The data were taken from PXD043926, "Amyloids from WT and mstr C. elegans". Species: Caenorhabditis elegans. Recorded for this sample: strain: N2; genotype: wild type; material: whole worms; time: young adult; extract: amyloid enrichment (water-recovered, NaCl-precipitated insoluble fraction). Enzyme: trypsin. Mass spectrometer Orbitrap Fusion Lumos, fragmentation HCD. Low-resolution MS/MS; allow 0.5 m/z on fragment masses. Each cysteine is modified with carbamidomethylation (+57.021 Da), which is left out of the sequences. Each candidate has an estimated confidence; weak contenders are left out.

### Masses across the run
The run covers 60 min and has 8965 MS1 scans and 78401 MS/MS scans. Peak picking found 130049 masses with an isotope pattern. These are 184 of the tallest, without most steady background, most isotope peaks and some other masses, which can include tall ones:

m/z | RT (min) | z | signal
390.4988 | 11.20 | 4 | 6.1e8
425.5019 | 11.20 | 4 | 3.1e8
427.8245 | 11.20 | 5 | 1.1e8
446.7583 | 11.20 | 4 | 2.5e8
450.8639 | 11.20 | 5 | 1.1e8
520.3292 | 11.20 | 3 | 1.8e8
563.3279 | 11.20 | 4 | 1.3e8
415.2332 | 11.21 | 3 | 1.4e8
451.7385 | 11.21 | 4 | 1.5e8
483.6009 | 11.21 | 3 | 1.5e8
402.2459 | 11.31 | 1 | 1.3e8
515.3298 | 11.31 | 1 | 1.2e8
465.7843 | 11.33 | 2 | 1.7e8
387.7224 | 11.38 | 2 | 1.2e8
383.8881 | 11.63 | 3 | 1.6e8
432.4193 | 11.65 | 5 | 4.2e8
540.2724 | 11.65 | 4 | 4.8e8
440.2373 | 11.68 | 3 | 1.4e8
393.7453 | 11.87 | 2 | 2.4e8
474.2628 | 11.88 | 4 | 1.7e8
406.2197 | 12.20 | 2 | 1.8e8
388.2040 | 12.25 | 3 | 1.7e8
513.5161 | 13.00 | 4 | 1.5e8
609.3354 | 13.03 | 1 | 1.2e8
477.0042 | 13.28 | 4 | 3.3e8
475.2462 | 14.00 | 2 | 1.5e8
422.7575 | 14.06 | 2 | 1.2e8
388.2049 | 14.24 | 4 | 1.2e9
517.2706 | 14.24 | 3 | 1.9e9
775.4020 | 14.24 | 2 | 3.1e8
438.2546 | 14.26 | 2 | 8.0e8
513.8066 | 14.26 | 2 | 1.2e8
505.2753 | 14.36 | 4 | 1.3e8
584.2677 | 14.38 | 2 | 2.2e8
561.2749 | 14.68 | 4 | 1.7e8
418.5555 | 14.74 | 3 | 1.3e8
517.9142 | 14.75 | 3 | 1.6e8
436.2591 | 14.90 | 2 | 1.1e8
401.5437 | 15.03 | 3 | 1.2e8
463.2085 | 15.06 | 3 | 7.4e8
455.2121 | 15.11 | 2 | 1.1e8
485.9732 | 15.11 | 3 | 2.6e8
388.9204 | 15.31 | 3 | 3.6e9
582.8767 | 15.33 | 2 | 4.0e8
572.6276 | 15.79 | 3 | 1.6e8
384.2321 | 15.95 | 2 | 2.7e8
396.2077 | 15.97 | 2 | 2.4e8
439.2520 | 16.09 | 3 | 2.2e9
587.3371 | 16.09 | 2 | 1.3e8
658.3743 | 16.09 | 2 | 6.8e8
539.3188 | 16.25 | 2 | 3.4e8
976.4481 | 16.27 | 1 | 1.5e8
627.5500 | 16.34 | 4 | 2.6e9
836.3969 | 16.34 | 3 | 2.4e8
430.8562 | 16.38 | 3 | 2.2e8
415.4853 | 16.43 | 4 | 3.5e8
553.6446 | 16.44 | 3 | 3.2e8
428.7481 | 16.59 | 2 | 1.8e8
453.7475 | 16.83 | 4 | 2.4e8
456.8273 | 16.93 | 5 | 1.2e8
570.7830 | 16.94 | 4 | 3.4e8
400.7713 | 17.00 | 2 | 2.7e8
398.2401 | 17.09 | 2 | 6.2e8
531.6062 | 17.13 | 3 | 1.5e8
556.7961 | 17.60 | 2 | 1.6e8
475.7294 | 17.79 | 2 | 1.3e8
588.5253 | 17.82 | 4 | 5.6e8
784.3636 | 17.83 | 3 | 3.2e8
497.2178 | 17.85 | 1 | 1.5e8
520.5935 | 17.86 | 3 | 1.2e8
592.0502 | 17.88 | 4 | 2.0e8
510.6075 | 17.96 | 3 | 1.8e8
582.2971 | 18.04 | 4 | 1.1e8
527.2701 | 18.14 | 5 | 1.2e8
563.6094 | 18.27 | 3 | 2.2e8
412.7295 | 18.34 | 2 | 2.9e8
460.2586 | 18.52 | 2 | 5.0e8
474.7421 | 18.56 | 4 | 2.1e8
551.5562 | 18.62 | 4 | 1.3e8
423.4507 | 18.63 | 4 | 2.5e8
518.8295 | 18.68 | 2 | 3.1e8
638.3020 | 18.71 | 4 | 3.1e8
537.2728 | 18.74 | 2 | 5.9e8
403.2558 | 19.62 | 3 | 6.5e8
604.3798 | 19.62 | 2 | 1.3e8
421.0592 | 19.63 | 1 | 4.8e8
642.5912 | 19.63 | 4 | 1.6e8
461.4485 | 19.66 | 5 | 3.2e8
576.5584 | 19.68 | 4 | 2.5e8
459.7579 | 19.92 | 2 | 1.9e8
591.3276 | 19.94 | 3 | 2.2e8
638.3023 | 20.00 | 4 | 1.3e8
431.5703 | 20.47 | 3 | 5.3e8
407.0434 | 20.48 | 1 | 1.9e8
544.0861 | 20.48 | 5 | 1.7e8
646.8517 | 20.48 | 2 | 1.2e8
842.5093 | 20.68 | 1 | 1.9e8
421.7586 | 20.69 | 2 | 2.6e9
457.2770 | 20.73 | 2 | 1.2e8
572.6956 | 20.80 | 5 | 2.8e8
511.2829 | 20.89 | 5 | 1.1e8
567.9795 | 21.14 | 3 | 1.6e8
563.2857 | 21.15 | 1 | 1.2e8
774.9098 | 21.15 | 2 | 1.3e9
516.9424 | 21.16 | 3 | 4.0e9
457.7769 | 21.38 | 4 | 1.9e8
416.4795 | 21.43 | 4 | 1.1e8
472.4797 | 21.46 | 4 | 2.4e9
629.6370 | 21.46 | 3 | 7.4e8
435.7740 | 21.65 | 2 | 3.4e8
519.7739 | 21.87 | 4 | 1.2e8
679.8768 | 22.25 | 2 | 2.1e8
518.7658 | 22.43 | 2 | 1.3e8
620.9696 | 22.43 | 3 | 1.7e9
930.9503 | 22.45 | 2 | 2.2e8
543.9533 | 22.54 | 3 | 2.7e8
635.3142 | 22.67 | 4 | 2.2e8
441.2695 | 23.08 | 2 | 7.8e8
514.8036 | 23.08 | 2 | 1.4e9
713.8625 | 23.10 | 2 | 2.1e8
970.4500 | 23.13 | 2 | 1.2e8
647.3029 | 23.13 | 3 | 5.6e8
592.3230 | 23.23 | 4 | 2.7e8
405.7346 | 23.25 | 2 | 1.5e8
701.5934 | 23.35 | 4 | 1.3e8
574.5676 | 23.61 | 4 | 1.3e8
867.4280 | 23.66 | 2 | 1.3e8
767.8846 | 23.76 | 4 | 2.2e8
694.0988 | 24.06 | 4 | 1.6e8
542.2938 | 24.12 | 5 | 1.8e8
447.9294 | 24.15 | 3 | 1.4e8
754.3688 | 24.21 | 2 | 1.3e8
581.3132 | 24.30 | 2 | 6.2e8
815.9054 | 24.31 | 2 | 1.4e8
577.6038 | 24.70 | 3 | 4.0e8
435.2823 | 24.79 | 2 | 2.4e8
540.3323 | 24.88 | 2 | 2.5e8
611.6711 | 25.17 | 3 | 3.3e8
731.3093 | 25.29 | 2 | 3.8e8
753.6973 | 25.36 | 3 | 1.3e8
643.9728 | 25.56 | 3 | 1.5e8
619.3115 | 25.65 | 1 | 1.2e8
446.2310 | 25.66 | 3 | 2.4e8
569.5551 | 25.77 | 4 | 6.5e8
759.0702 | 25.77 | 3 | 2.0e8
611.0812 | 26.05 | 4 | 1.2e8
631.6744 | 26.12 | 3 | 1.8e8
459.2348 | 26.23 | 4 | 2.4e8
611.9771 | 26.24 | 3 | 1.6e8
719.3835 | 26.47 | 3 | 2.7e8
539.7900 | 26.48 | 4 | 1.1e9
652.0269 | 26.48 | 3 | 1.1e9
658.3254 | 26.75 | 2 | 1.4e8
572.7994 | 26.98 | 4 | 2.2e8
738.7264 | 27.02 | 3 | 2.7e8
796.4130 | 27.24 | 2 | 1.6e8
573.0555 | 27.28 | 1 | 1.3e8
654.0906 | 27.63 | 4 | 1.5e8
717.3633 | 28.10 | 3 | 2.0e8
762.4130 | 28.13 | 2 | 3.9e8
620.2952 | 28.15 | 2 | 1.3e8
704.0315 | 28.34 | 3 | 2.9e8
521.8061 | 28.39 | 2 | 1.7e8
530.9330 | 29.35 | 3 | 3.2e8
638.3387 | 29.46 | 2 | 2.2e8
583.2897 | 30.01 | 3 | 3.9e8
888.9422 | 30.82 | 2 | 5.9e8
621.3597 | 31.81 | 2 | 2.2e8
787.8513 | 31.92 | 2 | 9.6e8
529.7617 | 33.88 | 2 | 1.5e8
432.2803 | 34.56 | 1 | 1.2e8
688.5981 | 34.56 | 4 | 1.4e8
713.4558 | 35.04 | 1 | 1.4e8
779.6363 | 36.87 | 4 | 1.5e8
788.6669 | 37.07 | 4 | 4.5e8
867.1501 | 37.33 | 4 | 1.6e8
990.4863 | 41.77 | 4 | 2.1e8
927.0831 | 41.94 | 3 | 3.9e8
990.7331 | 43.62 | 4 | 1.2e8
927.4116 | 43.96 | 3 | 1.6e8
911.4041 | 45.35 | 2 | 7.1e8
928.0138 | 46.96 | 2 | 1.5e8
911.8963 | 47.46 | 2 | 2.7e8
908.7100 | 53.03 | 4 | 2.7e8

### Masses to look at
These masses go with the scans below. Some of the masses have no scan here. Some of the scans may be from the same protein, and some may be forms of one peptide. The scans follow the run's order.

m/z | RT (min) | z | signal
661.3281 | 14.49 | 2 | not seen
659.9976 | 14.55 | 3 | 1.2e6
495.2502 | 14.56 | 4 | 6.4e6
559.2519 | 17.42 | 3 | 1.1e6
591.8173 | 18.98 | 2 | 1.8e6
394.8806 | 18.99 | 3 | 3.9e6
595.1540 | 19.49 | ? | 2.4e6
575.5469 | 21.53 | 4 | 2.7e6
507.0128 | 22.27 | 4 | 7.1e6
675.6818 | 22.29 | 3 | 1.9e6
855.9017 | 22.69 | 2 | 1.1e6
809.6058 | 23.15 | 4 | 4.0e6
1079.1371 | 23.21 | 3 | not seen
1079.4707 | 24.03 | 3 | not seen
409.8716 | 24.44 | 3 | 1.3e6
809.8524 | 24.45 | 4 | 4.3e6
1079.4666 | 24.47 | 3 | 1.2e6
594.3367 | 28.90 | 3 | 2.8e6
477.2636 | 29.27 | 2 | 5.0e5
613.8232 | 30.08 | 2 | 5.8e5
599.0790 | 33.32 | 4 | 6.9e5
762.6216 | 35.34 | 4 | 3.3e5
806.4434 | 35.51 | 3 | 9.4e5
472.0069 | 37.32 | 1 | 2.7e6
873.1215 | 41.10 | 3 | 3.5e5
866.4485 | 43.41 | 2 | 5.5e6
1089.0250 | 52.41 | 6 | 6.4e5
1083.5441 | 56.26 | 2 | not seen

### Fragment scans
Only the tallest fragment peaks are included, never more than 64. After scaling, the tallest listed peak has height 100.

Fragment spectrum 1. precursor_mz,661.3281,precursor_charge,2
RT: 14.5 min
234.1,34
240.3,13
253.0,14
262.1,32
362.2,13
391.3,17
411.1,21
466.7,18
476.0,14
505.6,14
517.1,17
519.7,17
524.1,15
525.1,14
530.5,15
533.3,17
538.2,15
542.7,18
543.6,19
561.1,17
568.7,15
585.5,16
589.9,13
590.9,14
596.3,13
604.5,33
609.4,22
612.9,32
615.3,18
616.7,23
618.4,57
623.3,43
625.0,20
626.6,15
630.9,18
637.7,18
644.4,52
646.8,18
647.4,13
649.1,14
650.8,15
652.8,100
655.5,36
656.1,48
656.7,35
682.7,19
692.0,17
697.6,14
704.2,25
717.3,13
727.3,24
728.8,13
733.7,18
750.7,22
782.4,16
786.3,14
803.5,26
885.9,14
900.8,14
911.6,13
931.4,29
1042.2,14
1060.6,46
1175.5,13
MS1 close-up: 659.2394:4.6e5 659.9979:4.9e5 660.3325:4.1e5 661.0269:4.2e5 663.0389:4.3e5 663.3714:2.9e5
Matched peaks:
ion	m/z
y3	362.2
y7	803.5
y8	931.4
y9	1060.6
y10++	604.5
b2	262.1
b3	391.3
b5	618.4
b10	1175.5
a2	234.1
Peptide: NFEQVARDNTK
Reliability: confident
From: Protein disulfide-isomerase 2 (pdi-2, Q17770)

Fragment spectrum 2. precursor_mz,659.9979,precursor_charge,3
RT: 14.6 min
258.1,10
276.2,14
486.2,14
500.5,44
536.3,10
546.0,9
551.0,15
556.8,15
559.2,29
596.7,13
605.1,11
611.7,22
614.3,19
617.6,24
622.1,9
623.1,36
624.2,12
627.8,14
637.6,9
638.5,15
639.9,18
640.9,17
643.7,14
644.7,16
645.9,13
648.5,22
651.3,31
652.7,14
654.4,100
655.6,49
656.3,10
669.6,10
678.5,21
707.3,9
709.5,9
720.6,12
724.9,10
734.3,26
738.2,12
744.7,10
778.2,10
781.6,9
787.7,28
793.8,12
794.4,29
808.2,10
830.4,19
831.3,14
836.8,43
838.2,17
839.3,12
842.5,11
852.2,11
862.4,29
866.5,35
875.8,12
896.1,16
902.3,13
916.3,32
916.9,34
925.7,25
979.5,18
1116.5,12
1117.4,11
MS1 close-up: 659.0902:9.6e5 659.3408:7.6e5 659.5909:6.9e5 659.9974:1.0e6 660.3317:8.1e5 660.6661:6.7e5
Matched peaks:
ion	m/z
y2	276.2
y7	866.5
y8	979.5
y9	1116.5
b6	734.3
b7	862.4
b8++	500.5
b9++	556.8
b14++	852.2
b15++	916.9
y2-H2O	258.1
b4-H2O	486.2
y10++ or y5	623.1
b11++ or y11-H2O++	678.5
Peptide: RAFETEQHLSRPYSEK
Reliability: confident
From: Zasp-like motif domain-containing protein (pqn-22, H2KZA3)

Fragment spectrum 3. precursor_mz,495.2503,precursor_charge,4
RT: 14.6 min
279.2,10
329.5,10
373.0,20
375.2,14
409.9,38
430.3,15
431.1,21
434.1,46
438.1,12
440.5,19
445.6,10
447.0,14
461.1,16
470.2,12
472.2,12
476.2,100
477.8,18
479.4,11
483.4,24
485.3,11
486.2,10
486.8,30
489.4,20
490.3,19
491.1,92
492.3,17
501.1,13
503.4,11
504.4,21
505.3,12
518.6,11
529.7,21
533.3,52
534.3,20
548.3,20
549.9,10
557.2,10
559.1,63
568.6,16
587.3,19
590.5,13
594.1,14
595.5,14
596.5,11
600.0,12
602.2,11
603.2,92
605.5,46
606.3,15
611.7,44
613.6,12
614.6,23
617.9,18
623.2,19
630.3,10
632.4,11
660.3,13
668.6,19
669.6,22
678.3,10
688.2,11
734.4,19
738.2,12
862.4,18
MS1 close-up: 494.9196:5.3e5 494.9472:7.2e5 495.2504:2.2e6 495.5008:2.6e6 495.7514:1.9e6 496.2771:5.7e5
The same neutral mass as scan 2, in a different charge state and at about the same time. The peaks in common include scan 2's b6, b7 and b9++.
Matched peaks:
ion	m/z
y7++	434.1
y9++	559.1
y12++	738.2
b3	375.2
b4	504.4
b5	605.5
b6	734.4
b7	862.4
b9++	557.2
b15+++	611.7
b5-H2O	587.3
y10++ or y5	623.2
b5 M+1	606.3
Peptide: RAFETEQHLSRPYSEK
Reliability: confident
From: Zasp-like motif domain-containing protein (pqn-22, H2KZA3)

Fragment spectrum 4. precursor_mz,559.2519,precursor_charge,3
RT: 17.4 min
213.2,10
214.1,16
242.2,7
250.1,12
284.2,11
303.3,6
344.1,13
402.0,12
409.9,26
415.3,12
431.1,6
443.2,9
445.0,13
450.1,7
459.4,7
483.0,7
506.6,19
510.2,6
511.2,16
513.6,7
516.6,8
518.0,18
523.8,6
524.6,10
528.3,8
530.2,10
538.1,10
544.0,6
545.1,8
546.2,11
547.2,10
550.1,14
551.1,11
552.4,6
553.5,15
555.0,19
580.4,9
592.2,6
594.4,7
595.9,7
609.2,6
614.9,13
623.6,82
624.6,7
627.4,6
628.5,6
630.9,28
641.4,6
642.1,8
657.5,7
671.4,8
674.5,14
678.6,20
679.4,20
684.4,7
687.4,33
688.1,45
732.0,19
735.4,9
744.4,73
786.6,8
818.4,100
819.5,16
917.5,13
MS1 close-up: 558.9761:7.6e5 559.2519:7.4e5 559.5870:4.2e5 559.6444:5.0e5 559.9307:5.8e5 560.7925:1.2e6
Matched peaks:
ion	m/z
y2	303.3
y4	592.2
y6	818.4
y6++	409.9
y7	917.5
y7++	459.4
y10++	630.9
y11++	674.5
y12++	732.0
b2	214.1
b12++	687.4
parent-H2O+++	553.5
y6 M+1	819.5
Peptide: NVDSPDMVPECEKR
Reliability: confident
From: Golgi apparatus protein 1 homolog (F14E5.2, Q19459)

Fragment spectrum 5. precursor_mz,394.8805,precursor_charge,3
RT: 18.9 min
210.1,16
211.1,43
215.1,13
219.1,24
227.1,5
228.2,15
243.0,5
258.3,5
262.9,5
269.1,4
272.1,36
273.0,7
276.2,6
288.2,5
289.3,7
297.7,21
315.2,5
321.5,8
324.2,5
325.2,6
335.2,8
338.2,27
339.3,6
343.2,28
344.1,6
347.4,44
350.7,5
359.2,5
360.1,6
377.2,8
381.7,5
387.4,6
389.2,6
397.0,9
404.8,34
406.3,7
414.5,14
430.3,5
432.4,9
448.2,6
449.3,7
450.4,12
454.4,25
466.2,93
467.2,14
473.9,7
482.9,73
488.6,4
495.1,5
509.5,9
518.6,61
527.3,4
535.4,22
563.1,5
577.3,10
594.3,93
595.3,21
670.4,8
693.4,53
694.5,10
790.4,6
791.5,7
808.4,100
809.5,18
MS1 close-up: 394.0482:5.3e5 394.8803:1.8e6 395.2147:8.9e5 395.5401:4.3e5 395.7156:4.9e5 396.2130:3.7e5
Matched peaks:
ion	m/z
y2	338.2
y3	466.2
y4	594.3
y5	693.4
y5++	347.4
y6	808.4
y6++	404.8
y7++	454.4
y8++	482.9
y9++	518.6
b2	219.1
b3	276.2
b7++	359.2
y3-H2O	448.2
y4-NH3	577.3
y3 M+1	467.2
y4 M+1	595.3
y5 M+1	694.5
y6 M+1	809.5
Peptide: FAGVDVKQYR
Reliability: confident
From: Aspartate aminotransferase (got-2.2, Q17994)

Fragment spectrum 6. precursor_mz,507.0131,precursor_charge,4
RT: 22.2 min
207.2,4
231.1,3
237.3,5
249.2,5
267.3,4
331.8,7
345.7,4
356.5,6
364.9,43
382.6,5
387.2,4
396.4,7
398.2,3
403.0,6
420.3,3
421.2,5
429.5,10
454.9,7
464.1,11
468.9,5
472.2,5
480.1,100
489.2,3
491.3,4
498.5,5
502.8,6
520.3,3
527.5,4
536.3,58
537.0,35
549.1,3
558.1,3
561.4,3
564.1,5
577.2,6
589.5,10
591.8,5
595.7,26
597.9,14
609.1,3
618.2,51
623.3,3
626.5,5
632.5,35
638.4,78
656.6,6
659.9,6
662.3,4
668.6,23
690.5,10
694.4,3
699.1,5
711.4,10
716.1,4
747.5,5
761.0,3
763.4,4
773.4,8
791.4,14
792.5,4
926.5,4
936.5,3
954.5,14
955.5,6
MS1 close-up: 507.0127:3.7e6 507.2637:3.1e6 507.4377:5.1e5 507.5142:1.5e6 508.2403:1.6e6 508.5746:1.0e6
Matched peaks:
ion	m/z
y5++	364.9
y6++	429.5
y7++	480.1
y8++	536.3
y9++	618.2
y10++	668.6
y13+++	595.7
y14+++	638.4
b3	398.2
b4	561.4
b5	690.5
b6	791.4
b7	954.5
y5-NH3	711.4
y13-H2O+++	589.5
b6-H2O	773.4
b6 M+1	792.5
b7 M+1	955.5
Peptide: LQRYETYITEPNWRR
Reliability: confident
From: Zasp-like motif domain-containing protein (pqn-22, H2KZA3)

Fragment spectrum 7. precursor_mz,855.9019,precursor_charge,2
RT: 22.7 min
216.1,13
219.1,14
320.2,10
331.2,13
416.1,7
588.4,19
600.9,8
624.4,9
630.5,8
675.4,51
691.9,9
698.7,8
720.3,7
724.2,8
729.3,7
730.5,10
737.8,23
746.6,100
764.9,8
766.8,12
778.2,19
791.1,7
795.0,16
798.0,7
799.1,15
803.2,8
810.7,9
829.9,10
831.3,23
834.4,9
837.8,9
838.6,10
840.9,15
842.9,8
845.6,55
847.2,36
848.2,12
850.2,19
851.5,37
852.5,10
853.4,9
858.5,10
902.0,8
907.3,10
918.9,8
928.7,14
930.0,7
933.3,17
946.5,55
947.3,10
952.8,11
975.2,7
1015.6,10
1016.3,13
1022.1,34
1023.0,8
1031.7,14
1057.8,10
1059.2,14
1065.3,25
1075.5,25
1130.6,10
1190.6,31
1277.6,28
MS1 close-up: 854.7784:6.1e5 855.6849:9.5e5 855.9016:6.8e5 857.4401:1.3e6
Matched peaks:
ion	m/z
y3	331.2
y6	588.4
y7	675.4
y8	746.6
y9	845.6
y10	946.5
y11	1075.5
y12	1190.6
y13	1277.6
b2	219.1
b3	320.2
y8-NH3	729.3
y13-H2O++	630.5
b4-H2O	416.1
parent-H2O++	847.2
y10 M+1	947.3
Peptide: SMTNSDETVASGSLGVR
Reliability: confident
From: Uncharacterized protein R144.12 (R144.12, Q629J5)

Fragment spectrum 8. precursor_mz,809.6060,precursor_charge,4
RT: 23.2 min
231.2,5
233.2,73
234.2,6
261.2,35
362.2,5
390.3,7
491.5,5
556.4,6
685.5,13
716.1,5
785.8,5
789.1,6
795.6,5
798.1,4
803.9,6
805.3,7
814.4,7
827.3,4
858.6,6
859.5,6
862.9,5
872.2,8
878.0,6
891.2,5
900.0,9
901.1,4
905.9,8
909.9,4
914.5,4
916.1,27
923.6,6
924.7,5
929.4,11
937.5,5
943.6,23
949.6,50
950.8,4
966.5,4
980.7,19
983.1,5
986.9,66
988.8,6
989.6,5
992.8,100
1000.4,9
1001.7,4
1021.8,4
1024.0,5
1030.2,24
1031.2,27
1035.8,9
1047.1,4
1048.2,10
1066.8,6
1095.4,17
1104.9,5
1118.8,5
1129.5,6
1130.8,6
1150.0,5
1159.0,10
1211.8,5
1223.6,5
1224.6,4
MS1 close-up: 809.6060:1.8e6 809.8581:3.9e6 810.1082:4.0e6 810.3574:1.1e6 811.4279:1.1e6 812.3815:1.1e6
Matched peaks:
ion	m/z
y6	685.5
y7	814.4
y8	929.4
y9	1000.4
y10	1129.5
y15++	858.6
y18++	1031.2
y20++	1095.4
y22++	1159.0
y23++	1223.6
y27+++	949.6
b3	390.3
b29+++	1035.8
y27-H2O+++	943.6
b19-H2O++	980.7
a2	233.2
y2 or b2	261.2
b18-H2O++ or y26+++	916.1
y28+++ or b28+++	992.8
Peptide: FLETNGKEGAGASEEEKAEEEADEEGHTEL
Reliability: confident
From: Protein disulfide-isomerase 2 (pdi-2, Q17770)

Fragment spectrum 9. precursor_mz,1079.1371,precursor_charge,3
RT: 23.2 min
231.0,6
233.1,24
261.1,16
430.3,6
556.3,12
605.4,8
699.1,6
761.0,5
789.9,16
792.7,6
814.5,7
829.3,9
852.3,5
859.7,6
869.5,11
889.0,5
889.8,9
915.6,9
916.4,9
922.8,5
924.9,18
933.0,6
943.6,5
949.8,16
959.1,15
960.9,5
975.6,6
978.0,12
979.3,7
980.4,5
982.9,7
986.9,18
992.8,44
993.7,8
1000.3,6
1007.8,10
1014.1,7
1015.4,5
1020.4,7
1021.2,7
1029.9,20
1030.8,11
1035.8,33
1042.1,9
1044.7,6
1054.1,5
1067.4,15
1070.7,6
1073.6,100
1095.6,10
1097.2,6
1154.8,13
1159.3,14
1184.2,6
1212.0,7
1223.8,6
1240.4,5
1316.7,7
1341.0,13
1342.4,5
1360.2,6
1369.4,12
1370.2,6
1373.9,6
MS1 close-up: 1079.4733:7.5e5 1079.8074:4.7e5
The same neutral mass as scan 8, in a different charge state and at about the same time. Shared peaks include that scan's b29+++, y7, y9, y22++, y23++ and y27+++.
Matched peaks:
ion	m/z
y5	556.3
y7	814.5
y9	1000.3
y16++	922.8
y22++	1159.3
y23++	1223.8
y27+++	949.8
b5	605.4
b15++	761.0
b17++	889.8
b18++	924.9
b20++	1054.1
b25++	1341.0
b29+++	1035.8
y11-H2O	1240.4
b26-H2O++	1360.2
a2	233.1
y2 or b2	261.1
y28+++ or b28+++	992.8
b26++ or y12-H2O	1369.4
Peptide: FLETNGKEGAGASEEEKAEEEADEEGHTEL
Reliability: confident
From: Protein disulfide-isomerase 2 (pdi-2, Q17770)

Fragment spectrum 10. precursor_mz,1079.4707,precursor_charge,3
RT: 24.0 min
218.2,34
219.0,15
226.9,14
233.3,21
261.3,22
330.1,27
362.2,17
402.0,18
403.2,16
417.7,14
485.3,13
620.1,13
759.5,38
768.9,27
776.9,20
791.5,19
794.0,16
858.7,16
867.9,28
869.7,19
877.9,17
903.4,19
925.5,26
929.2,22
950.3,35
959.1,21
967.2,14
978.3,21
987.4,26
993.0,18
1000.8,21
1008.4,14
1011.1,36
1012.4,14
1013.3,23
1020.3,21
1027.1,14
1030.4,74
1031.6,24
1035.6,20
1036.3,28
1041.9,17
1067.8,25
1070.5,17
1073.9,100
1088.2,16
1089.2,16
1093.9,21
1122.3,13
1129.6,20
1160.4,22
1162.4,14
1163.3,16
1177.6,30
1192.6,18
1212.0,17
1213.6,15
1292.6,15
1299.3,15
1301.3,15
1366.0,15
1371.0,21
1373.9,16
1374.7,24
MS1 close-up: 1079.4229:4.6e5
Matched peaks:
ion	m/z
y3	362.2
y9	1000.8
y10	1129.6
y14++	794.0
y15++	858.7
y26++	1373.9
b7	791.5
b18++	925.5
b23++	1212.0
b8-NH3	903.4
b14-H2O	1374.7
a2	233.3
y2 or b2	261.3
y28+++ or b28+++	993.0
parent-H2O+++	1073.9
Peptide: FLETN(deam)GKEGAGASEEEKAEEEADEEGHTEL
Reliability: doubtful
From: Protein disulfide-isomerase 2 (pdi-2, Q17770), if the peptide is right

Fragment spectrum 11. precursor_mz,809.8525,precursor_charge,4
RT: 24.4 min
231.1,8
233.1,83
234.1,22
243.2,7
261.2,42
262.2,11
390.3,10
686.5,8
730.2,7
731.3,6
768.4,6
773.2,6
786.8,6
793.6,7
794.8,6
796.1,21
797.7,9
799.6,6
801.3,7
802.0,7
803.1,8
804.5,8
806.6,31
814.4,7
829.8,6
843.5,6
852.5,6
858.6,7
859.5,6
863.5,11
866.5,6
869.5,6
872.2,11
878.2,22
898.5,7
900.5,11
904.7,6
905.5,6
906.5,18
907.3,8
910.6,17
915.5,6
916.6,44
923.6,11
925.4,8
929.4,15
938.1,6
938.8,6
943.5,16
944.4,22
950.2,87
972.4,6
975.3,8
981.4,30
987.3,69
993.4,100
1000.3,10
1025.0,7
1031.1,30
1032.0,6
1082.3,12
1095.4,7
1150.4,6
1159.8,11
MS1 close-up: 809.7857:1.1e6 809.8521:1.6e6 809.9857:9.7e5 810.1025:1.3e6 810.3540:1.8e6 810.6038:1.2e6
Compared with scan 8, this peptide measures about 0.99 Da heavier. The peaks in common include that scan's b3, y7, y8, y9, y15++ and y18++.
Matched peaks:
ion	m/z
y7	814.4
y8	929.4
y9	1000.3
y15++	858.6
y17++	987.3
y18++	1031.1
y25+++	878.2
y27+++	950.2
b3	390.3
b18++	925.4
a2	233.1
y2 or b2	261.2
b19-H2O++ or b19-NH3++	981.4
Peptide: FLETN(deam)GKEGAGASEEEKAEEEADEEGHTEL
Reliability: leaning
From: Protein disulfide-isomerase 2 (pdi-2, Q17770), if the peptide is right

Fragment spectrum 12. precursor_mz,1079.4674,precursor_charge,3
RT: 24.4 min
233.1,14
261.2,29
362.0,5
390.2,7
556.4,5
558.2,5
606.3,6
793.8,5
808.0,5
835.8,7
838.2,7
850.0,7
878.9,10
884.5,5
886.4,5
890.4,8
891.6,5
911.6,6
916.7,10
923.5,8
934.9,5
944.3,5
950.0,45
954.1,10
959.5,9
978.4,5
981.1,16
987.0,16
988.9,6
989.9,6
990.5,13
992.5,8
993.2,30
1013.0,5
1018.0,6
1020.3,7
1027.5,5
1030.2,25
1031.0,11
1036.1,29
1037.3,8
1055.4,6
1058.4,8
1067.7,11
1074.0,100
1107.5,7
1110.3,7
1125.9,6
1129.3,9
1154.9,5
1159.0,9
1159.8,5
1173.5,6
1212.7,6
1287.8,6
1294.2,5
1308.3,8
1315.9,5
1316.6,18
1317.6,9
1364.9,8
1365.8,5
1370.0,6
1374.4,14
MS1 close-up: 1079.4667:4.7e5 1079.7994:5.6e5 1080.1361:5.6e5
Compared with scan 8, this peptide measures about 0.99 Da heavier. Recurring here: that scan's b3, b29+++, y10, y22++ and y27+++.
Matched peaks:
ion	m/z
y5	556.4
y10	1129.3
y22++	1159.0
y24++	1287.8
y25++	1316.6
y27+++	950.0
b3	390.2
b5	606.3
b19++	989.9
b29+++	1036.1
b18-H2O++	916.7
b19-H2O++	981.1
a2	233.1
y2 or b2	261.2
b9-H2O or b27+++	959.5
y28+++ or b28+++	993.2
Peptide: FLETN(deam)GKEGAGASEEEKAEEEADEEGHTEL
Reliability: fairly confident
From: Protein disulfide-isomerase 2 (pdi-2, Q17770)

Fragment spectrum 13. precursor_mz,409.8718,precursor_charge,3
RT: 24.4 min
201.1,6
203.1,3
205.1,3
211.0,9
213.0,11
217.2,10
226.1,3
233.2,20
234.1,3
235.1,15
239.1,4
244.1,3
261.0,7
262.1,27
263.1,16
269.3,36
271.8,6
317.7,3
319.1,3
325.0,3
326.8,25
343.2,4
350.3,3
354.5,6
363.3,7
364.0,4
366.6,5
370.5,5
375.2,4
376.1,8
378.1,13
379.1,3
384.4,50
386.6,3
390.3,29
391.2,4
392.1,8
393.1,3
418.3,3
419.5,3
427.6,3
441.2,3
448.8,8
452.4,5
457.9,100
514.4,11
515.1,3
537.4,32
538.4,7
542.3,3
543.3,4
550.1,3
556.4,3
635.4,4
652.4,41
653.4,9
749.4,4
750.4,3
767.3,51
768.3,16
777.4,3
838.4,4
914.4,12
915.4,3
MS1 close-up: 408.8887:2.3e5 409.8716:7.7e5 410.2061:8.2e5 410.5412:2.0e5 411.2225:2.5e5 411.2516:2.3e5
Matched peaks:
ion	m/z
y2	262.1
y3	390.3
y4	537.4
y4++	269.3
y5	652.4
y5++	326.8
y6	767.3
y6++	384.4
y7	914.4
y7++	457.9
y8++	514.4
b2	201.1
b7	838.4
y2-H2O	244.1
y6-H2O	749.4
y3 M+1	391.2
y4 M+1	538.4
y5 M+1	653.4
y6 M+1	768.3
y7 M+1	915.4
Peptide: EALFDDFKSR
Reliability: confident
From: Monoglyceride lipase faah-4 (faah-4, Q9U217)

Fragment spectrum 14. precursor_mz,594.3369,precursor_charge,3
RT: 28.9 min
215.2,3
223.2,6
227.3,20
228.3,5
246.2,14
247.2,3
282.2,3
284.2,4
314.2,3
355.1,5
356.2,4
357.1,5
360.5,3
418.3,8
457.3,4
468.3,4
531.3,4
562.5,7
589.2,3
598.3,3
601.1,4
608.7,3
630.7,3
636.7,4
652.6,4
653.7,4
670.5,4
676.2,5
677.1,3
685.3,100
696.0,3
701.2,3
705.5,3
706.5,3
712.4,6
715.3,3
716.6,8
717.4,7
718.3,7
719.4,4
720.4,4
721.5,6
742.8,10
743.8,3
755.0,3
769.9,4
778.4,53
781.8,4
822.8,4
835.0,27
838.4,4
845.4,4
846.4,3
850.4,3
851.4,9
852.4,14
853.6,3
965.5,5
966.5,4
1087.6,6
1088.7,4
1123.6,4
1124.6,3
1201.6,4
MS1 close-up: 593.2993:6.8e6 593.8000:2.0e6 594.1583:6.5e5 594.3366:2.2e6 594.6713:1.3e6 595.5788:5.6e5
Matched peaks:
ion	m/z
y2	246.2
y4	418.3
y5	531.3
y7	845.4
y9	1087.6
y10++	601.1
y12++	685.3
y13++	742.8
y14++	778.4
b2	227.3
y9 M+1	1088.7
Peptide: ILADPALNKQWLGDVK
Reliability: confident
From: Aspartate aminotransferase (got-2.2, Q17994)

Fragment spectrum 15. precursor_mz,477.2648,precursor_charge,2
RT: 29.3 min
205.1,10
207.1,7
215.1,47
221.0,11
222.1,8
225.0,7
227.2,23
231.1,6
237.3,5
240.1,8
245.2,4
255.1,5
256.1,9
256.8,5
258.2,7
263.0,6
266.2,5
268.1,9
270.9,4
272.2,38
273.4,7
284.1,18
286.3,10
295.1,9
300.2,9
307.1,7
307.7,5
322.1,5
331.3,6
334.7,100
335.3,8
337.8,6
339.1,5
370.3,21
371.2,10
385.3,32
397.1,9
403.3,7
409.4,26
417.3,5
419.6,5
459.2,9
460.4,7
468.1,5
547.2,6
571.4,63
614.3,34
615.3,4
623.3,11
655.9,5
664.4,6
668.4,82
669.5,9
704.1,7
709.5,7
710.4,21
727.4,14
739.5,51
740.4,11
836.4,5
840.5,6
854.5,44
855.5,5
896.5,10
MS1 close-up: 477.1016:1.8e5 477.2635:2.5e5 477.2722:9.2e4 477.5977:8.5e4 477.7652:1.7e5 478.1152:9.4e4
Matched peaks:
ion	m/z
y2	272.2
y3	385.3
y4	571.4
y5	668.4
y5++	334.7
y6	739.5
y6++	370.3
y7	854.5
b2	215.1
y2-NH3	255.1
y7-H2O	836.4
b3-H2O	268.1
b6-H2O	664.4
a3	258.2
b3 or y4++	286.3
y5 M+1	669.5
y6 M+1	740.4
y7 M+1	855.5
Peptide: VDAPWLPR
Reliability: confident
From: Large ribosomal subunit protein uL16m (mrpl-16, Q22140)

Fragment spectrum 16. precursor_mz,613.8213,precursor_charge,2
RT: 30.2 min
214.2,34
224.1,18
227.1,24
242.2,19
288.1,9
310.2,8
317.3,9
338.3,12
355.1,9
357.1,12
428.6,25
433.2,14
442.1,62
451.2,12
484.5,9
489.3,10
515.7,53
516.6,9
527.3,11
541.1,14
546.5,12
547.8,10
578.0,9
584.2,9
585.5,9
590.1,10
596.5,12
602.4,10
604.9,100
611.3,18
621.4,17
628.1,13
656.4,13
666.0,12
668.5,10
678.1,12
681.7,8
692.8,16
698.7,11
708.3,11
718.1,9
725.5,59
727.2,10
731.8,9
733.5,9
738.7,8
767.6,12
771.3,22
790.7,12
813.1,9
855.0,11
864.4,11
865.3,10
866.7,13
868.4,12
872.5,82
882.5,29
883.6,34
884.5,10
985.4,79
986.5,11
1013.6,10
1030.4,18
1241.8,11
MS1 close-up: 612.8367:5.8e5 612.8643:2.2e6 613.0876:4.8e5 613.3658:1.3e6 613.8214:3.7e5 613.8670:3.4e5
Matched peaks:
ion	m/z
y2	288.1
y3	451.2
y4	611.3
y5	725.5
y6	872.5
y7	985.4
b2	242.2
b3	355.1
y3-H2O	433.2
y5-NH3	708.3
b2-H2O	224.1
b3-NH3	338.3
a2	214.2
parent-H2O++	604.9
y7 M+1	986.5
Peptide: QLIFNCYIR
Reliability: confident
From: Letm1 RBD domain-containing protein (CELE_F30F8.9, Q8I4K3)

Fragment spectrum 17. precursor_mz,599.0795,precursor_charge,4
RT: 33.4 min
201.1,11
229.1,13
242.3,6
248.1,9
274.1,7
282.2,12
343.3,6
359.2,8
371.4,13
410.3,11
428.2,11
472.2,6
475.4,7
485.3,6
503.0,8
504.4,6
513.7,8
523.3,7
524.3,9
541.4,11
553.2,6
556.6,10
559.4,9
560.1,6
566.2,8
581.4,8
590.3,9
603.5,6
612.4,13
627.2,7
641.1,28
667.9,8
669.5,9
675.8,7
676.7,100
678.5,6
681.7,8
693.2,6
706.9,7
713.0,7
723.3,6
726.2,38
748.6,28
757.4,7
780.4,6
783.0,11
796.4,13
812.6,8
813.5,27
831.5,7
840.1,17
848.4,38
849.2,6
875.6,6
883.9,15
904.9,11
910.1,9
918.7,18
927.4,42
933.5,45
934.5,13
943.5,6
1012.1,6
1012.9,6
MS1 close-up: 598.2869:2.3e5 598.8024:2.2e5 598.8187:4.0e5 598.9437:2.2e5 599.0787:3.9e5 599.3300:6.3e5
Matched peaks:
ion	m/z
y2	248.1
y4	475.4
y5	612.4
y7	796.4
y8	933.5
y9++	503.0
y10++	559.4
y11++	641.1
y12++	676.7
y13++	726.2
y14++	783.0
y15++	840.1
y16++	883.9
y17++	927.4
y19++	1012.1
b2	201.1
b4	371.4
b5	428.2
b6	541.4
b10	943.5
b3-H2O	282.2
b5-H2O	410.3
b6-H2O	523.3
y8 M+1	934.5
Peptide: ISVAGISSNNVAYLAHALHQVTK
Reliability: confident
From: Aspartate aminotransferase (got-2.2, Q17994)

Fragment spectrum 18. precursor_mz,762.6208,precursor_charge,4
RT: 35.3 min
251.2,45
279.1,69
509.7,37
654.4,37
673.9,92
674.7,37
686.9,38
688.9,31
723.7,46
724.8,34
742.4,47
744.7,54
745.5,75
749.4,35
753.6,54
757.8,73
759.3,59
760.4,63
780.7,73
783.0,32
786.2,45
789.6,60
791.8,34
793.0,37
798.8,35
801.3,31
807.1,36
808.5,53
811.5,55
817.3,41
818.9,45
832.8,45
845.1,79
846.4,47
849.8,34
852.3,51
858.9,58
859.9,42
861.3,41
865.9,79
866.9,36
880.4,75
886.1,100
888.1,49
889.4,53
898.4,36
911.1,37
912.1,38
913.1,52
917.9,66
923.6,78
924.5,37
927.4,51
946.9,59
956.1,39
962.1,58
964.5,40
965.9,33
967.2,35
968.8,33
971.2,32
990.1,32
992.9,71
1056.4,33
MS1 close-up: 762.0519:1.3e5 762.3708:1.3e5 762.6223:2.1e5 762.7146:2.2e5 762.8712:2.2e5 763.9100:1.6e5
Matched peaks:
ion	m/z
y13++	780.7
y14++	845.1
b2	279.1
b14++	801.3
a2	251.2
Peptide: YDIGKFCANSDSENVLECLTNTKIVR as its M+1 isotope
Reliability: tentative
From: Golgi apparatus protein 1 homolog (F14E5.2, Q19459), if the peptide is right

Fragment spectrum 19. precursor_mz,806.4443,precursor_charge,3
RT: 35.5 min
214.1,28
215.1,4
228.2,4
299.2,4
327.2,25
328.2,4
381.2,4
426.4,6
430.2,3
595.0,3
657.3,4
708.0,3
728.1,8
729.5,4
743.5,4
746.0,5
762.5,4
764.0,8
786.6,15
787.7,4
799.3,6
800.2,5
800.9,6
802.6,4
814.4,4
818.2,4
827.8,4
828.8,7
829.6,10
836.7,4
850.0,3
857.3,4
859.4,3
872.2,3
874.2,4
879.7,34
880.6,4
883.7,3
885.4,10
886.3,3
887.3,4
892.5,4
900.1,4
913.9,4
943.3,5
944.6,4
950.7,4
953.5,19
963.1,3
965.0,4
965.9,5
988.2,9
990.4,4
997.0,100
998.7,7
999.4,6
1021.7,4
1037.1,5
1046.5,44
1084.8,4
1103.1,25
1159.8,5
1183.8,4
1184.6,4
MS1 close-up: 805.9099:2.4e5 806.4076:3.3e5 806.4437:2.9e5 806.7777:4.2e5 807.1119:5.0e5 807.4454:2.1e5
Matched peaks:
ion	m/z
y6	729.5
y7	786.6
y8	885.4
y9	998.7
y11	1183.8
y17++	879.7
y18++	953.5
y19++	997.0
y20++	1046.5
y21++	1103.1
y22++	1159.8
b2	214.1
b3	327.2
b4	426.4
b7-H2O	743.5
a3	299.2
y7 M+1	787.7
y8 M+1	886.3
Peptide: VNLVSFTGSSEIGKIVGQQVQAR
Reliability: confident
From: Putative aldehyde dehydrogenase family 7 member A1 homolog (alh-9, P46562)

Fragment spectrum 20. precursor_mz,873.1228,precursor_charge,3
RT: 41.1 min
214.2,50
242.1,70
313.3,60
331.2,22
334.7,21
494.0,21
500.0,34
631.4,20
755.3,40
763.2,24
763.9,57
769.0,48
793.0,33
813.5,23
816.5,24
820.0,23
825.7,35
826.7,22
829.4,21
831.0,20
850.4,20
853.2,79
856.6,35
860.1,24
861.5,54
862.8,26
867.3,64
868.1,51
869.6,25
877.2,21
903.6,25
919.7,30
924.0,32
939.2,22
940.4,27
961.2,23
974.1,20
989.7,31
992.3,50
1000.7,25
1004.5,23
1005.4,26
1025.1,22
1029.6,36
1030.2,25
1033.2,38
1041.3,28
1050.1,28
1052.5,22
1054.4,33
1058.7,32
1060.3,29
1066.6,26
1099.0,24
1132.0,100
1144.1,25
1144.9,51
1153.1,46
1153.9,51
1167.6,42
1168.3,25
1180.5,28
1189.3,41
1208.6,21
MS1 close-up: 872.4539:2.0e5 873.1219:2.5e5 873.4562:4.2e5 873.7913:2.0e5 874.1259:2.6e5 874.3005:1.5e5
Matched peaks:
ion	m/z
y3	331.2
y9	989.7
y10	1060.3
y16++	903.6
y17++	961.2
y18++	1054.4
y20++	1153.1
y21+++	793.0
b2	242.1
b3	313.3
b8	940.4
a2	214.2
b20+++ or y20-H2O+++	763.2
b20++ or y20-H2O++	1144.1
parent-H2O+++	867.3
Peptide: QLAPTWDKLGEK(carb)FADDESIVIAK
Reliability: doubtful
Other possibilities: QLAPTWDK(carb)LGEKFADDESIVIAK [doubtful]
These differ only in where the modification sits.
From: Protein disulfide-isomerase 2 (pdi-2, Q17770), if the peptide is right

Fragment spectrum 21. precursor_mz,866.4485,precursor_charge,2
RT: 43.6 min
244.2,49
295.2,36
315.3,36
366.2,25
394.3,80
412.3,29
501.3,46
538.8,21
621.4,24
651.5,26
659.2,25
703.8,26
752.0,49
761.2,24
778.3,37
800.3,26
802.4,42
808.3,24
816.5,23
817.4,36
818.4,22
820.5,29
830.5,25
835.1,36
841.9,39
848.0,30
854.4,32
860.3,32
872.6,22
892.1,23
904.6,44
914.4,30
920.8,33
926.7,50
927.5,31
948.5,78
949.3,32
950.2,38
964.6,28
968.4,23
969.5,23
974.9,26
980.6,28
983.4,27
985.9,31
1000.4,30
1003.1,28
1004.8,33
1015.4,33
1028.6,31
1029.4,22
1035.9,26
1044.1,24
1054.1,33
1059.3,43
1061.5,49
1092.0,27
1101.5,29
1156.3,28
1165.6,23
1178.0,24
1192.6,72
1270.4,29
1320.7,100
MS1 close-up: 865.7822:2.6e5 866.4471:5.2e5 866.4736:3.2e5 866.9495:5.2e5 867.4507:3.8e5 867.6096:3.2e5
Matched peaks:
ion	m/z
y2	244.2
y3	315.3
y4	501.3
y8	948.5
y9	1061.5
y10	1192.6
y11	1320.7
y14++	802.4
b5	412.3
b4-H2O	295.2
b10-NH3	968.4
y8 M+1	949.3
Peptide: AGPSVQMISNFVWAPK
Reliability: confident
From: Serine carboxypeptidase ctsa-3.1 (ctsa-3.1, P52716)

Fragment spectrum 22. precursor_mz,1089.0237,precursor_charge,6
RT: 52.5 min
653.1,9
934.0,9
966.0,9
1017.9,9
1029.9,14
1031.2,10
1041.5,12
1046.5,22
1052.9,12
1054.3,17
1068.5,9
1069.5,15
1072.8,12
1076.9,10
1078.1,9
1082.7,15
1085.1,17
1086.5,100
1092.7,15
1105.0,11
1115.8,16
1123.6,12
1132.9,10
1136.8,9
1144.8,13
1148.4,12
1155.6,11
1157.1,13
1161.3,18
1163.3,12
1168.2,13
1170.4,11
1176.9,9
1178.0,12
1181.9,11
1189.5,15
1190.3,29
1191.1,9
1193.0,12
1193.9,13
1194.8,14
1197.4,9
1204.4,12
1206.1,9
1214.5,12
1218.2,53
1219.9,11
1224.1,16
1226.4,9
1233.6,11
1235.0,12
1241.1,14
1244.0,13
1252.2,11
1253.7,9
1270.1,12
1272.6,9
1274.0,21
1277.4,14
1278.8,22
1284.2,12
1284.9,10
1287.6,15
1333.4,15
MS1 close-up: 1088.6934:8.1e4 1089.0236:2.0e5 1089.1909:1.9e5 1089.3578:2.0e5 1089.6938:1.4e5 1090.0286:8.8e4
Matched peaks: nothing assigned
Peptide: unknown

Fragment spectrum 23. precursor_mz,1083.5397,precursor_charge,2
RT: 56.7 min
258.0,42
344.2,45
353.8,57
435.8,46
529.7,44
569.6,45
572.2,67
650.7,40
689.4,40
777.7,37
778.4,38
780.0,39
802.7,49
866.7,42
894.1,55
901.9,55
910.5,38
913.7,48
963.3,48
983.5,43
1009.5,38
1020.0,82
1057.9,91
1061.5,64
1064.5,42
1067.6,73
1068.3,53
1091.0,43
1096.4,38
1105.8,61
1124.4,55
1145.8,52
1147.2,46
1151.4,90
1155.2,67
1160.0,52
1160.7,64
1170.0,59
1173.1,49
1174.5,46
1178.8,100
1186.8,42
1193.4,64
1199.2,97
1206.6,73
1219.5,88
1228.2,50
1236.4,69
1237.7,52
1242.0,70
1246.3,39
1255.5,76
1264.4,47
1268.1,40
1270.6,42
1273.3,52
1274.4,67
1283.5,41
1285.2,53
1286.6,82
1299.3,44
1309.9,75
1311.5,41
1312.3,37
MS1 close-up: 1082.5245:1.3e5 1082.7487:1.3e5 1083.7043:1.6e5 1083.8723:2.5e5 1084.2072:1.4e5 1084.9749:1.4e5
Matched peaks: nothing assigned
Peptide: unidentified

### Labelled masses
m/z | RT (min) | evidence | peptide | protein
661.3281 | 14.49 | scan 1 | NFEQVARDNTK | pdi-2
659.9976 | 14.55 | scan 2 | RAFETEQHLSRPYSEK | pqn-22
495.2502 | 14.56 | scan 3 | RAFETEQHLSRPYSEK | pqn-22
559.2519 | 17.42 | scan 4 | NVDSPDMVPECEKR | F14E5.2
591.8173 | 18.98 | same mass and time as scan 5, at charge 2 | FAGVDVKQYR | got-2.2
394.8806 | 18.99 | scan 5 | FAGVDVKQYR | got-2.2
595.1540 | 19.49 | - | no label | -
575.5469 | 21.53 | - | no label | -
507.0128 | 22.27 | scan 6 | LQRYETYITEPNWRR | pqn-22
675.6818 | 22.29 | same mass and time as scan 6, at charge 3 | LQRYETYITEPNWRR | pqn-22
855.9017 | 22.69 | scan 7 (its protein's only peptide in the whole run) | SMTNSDETVASGSLGVR | R144.12 (rests on one peptide)
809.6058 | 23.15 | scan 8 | FLETNGKEGAGASEEEKAEEEADEEGHTEL | pdi-2
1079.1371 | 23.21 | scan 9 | FLETNGKEGAGASEEEKAEEEADEEGHTEL | pdi-2
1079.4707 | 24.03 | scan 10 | FLETN(deam)GKEGAGASEEEKAEEEADEEGHTEL (only a guess) | pdi-2, if the peptide is right
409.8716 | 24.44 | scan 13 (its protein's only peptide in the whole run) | EALFDDFKSR | faah-4 (rests on one peptide)
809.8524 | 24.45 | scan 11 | FLETN(deam)GKEGAGASEEEKAEEEADEEGHTEL (uncertain) | pdi-2, if the peptide is right
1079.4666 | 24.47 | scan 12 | FLETN(deam)GKEGAGASEEEKAEEEADEEGHTEL | pdi-2
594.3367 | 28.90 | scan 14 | ILADPALNKQWLGDVK | got-2.2
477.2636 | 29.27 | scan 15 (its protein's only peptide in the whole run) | VDAPWLPR | mrpl-16 (rests on one peptide)
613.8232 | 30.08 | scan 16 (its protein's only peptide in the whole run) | QLIFNCYIR | Letm1 RBD domain-containing protein (Q8I4K3) (rests on one peptide)
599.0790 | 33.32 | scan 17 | ISVAGISSNNVAYLAHALHQVTK | got-2.2
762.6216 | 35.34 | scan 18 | YDIGKFCANSDSENVLECLTNTKIVR as its M+1 isotope (uncertain) | F14E5.2, if the peptide is right
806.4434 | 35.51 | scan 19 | VNLVSFTGSSEIGKIVGQQVQAR | alh-9
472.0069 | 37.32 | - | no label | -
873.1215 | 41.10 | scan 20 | QLAPTWDKLGEK(carb)FADDESIVIAK (only a guess) | pdi-2, if the peptide is right
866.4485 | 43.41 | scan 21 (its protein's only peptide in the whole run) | AGPSVQMISNFVWAPK | ctsa-3.1 (rests on one peptide)
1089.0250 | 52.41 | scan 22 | no label | -
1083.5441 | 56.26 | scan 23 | no label | -

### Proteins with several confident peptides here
- Scans 1, 8, 9 and 12: 2 peptides of Protein disulfide-isomerase 2 (pdi-2, Q17770). These scans cover residues 372-382 and 464-493 of its 493 residues. Scans 10, 11 and 20 may belong here too.
- Scans 2, 3 and 6: 2 peptides of Zasp-like motif domain-containing protein (pqn-22, H2KZA3). These scans cover residues 483-497 and 509-524 of its 1165 residues.
- Scans 5, 14 and 17: 3 peptides of Aspartate aminotransferase (got-2.2, Q17994). These scans cover residues 155-164, 314-329 and 392-414 of its 414 residues.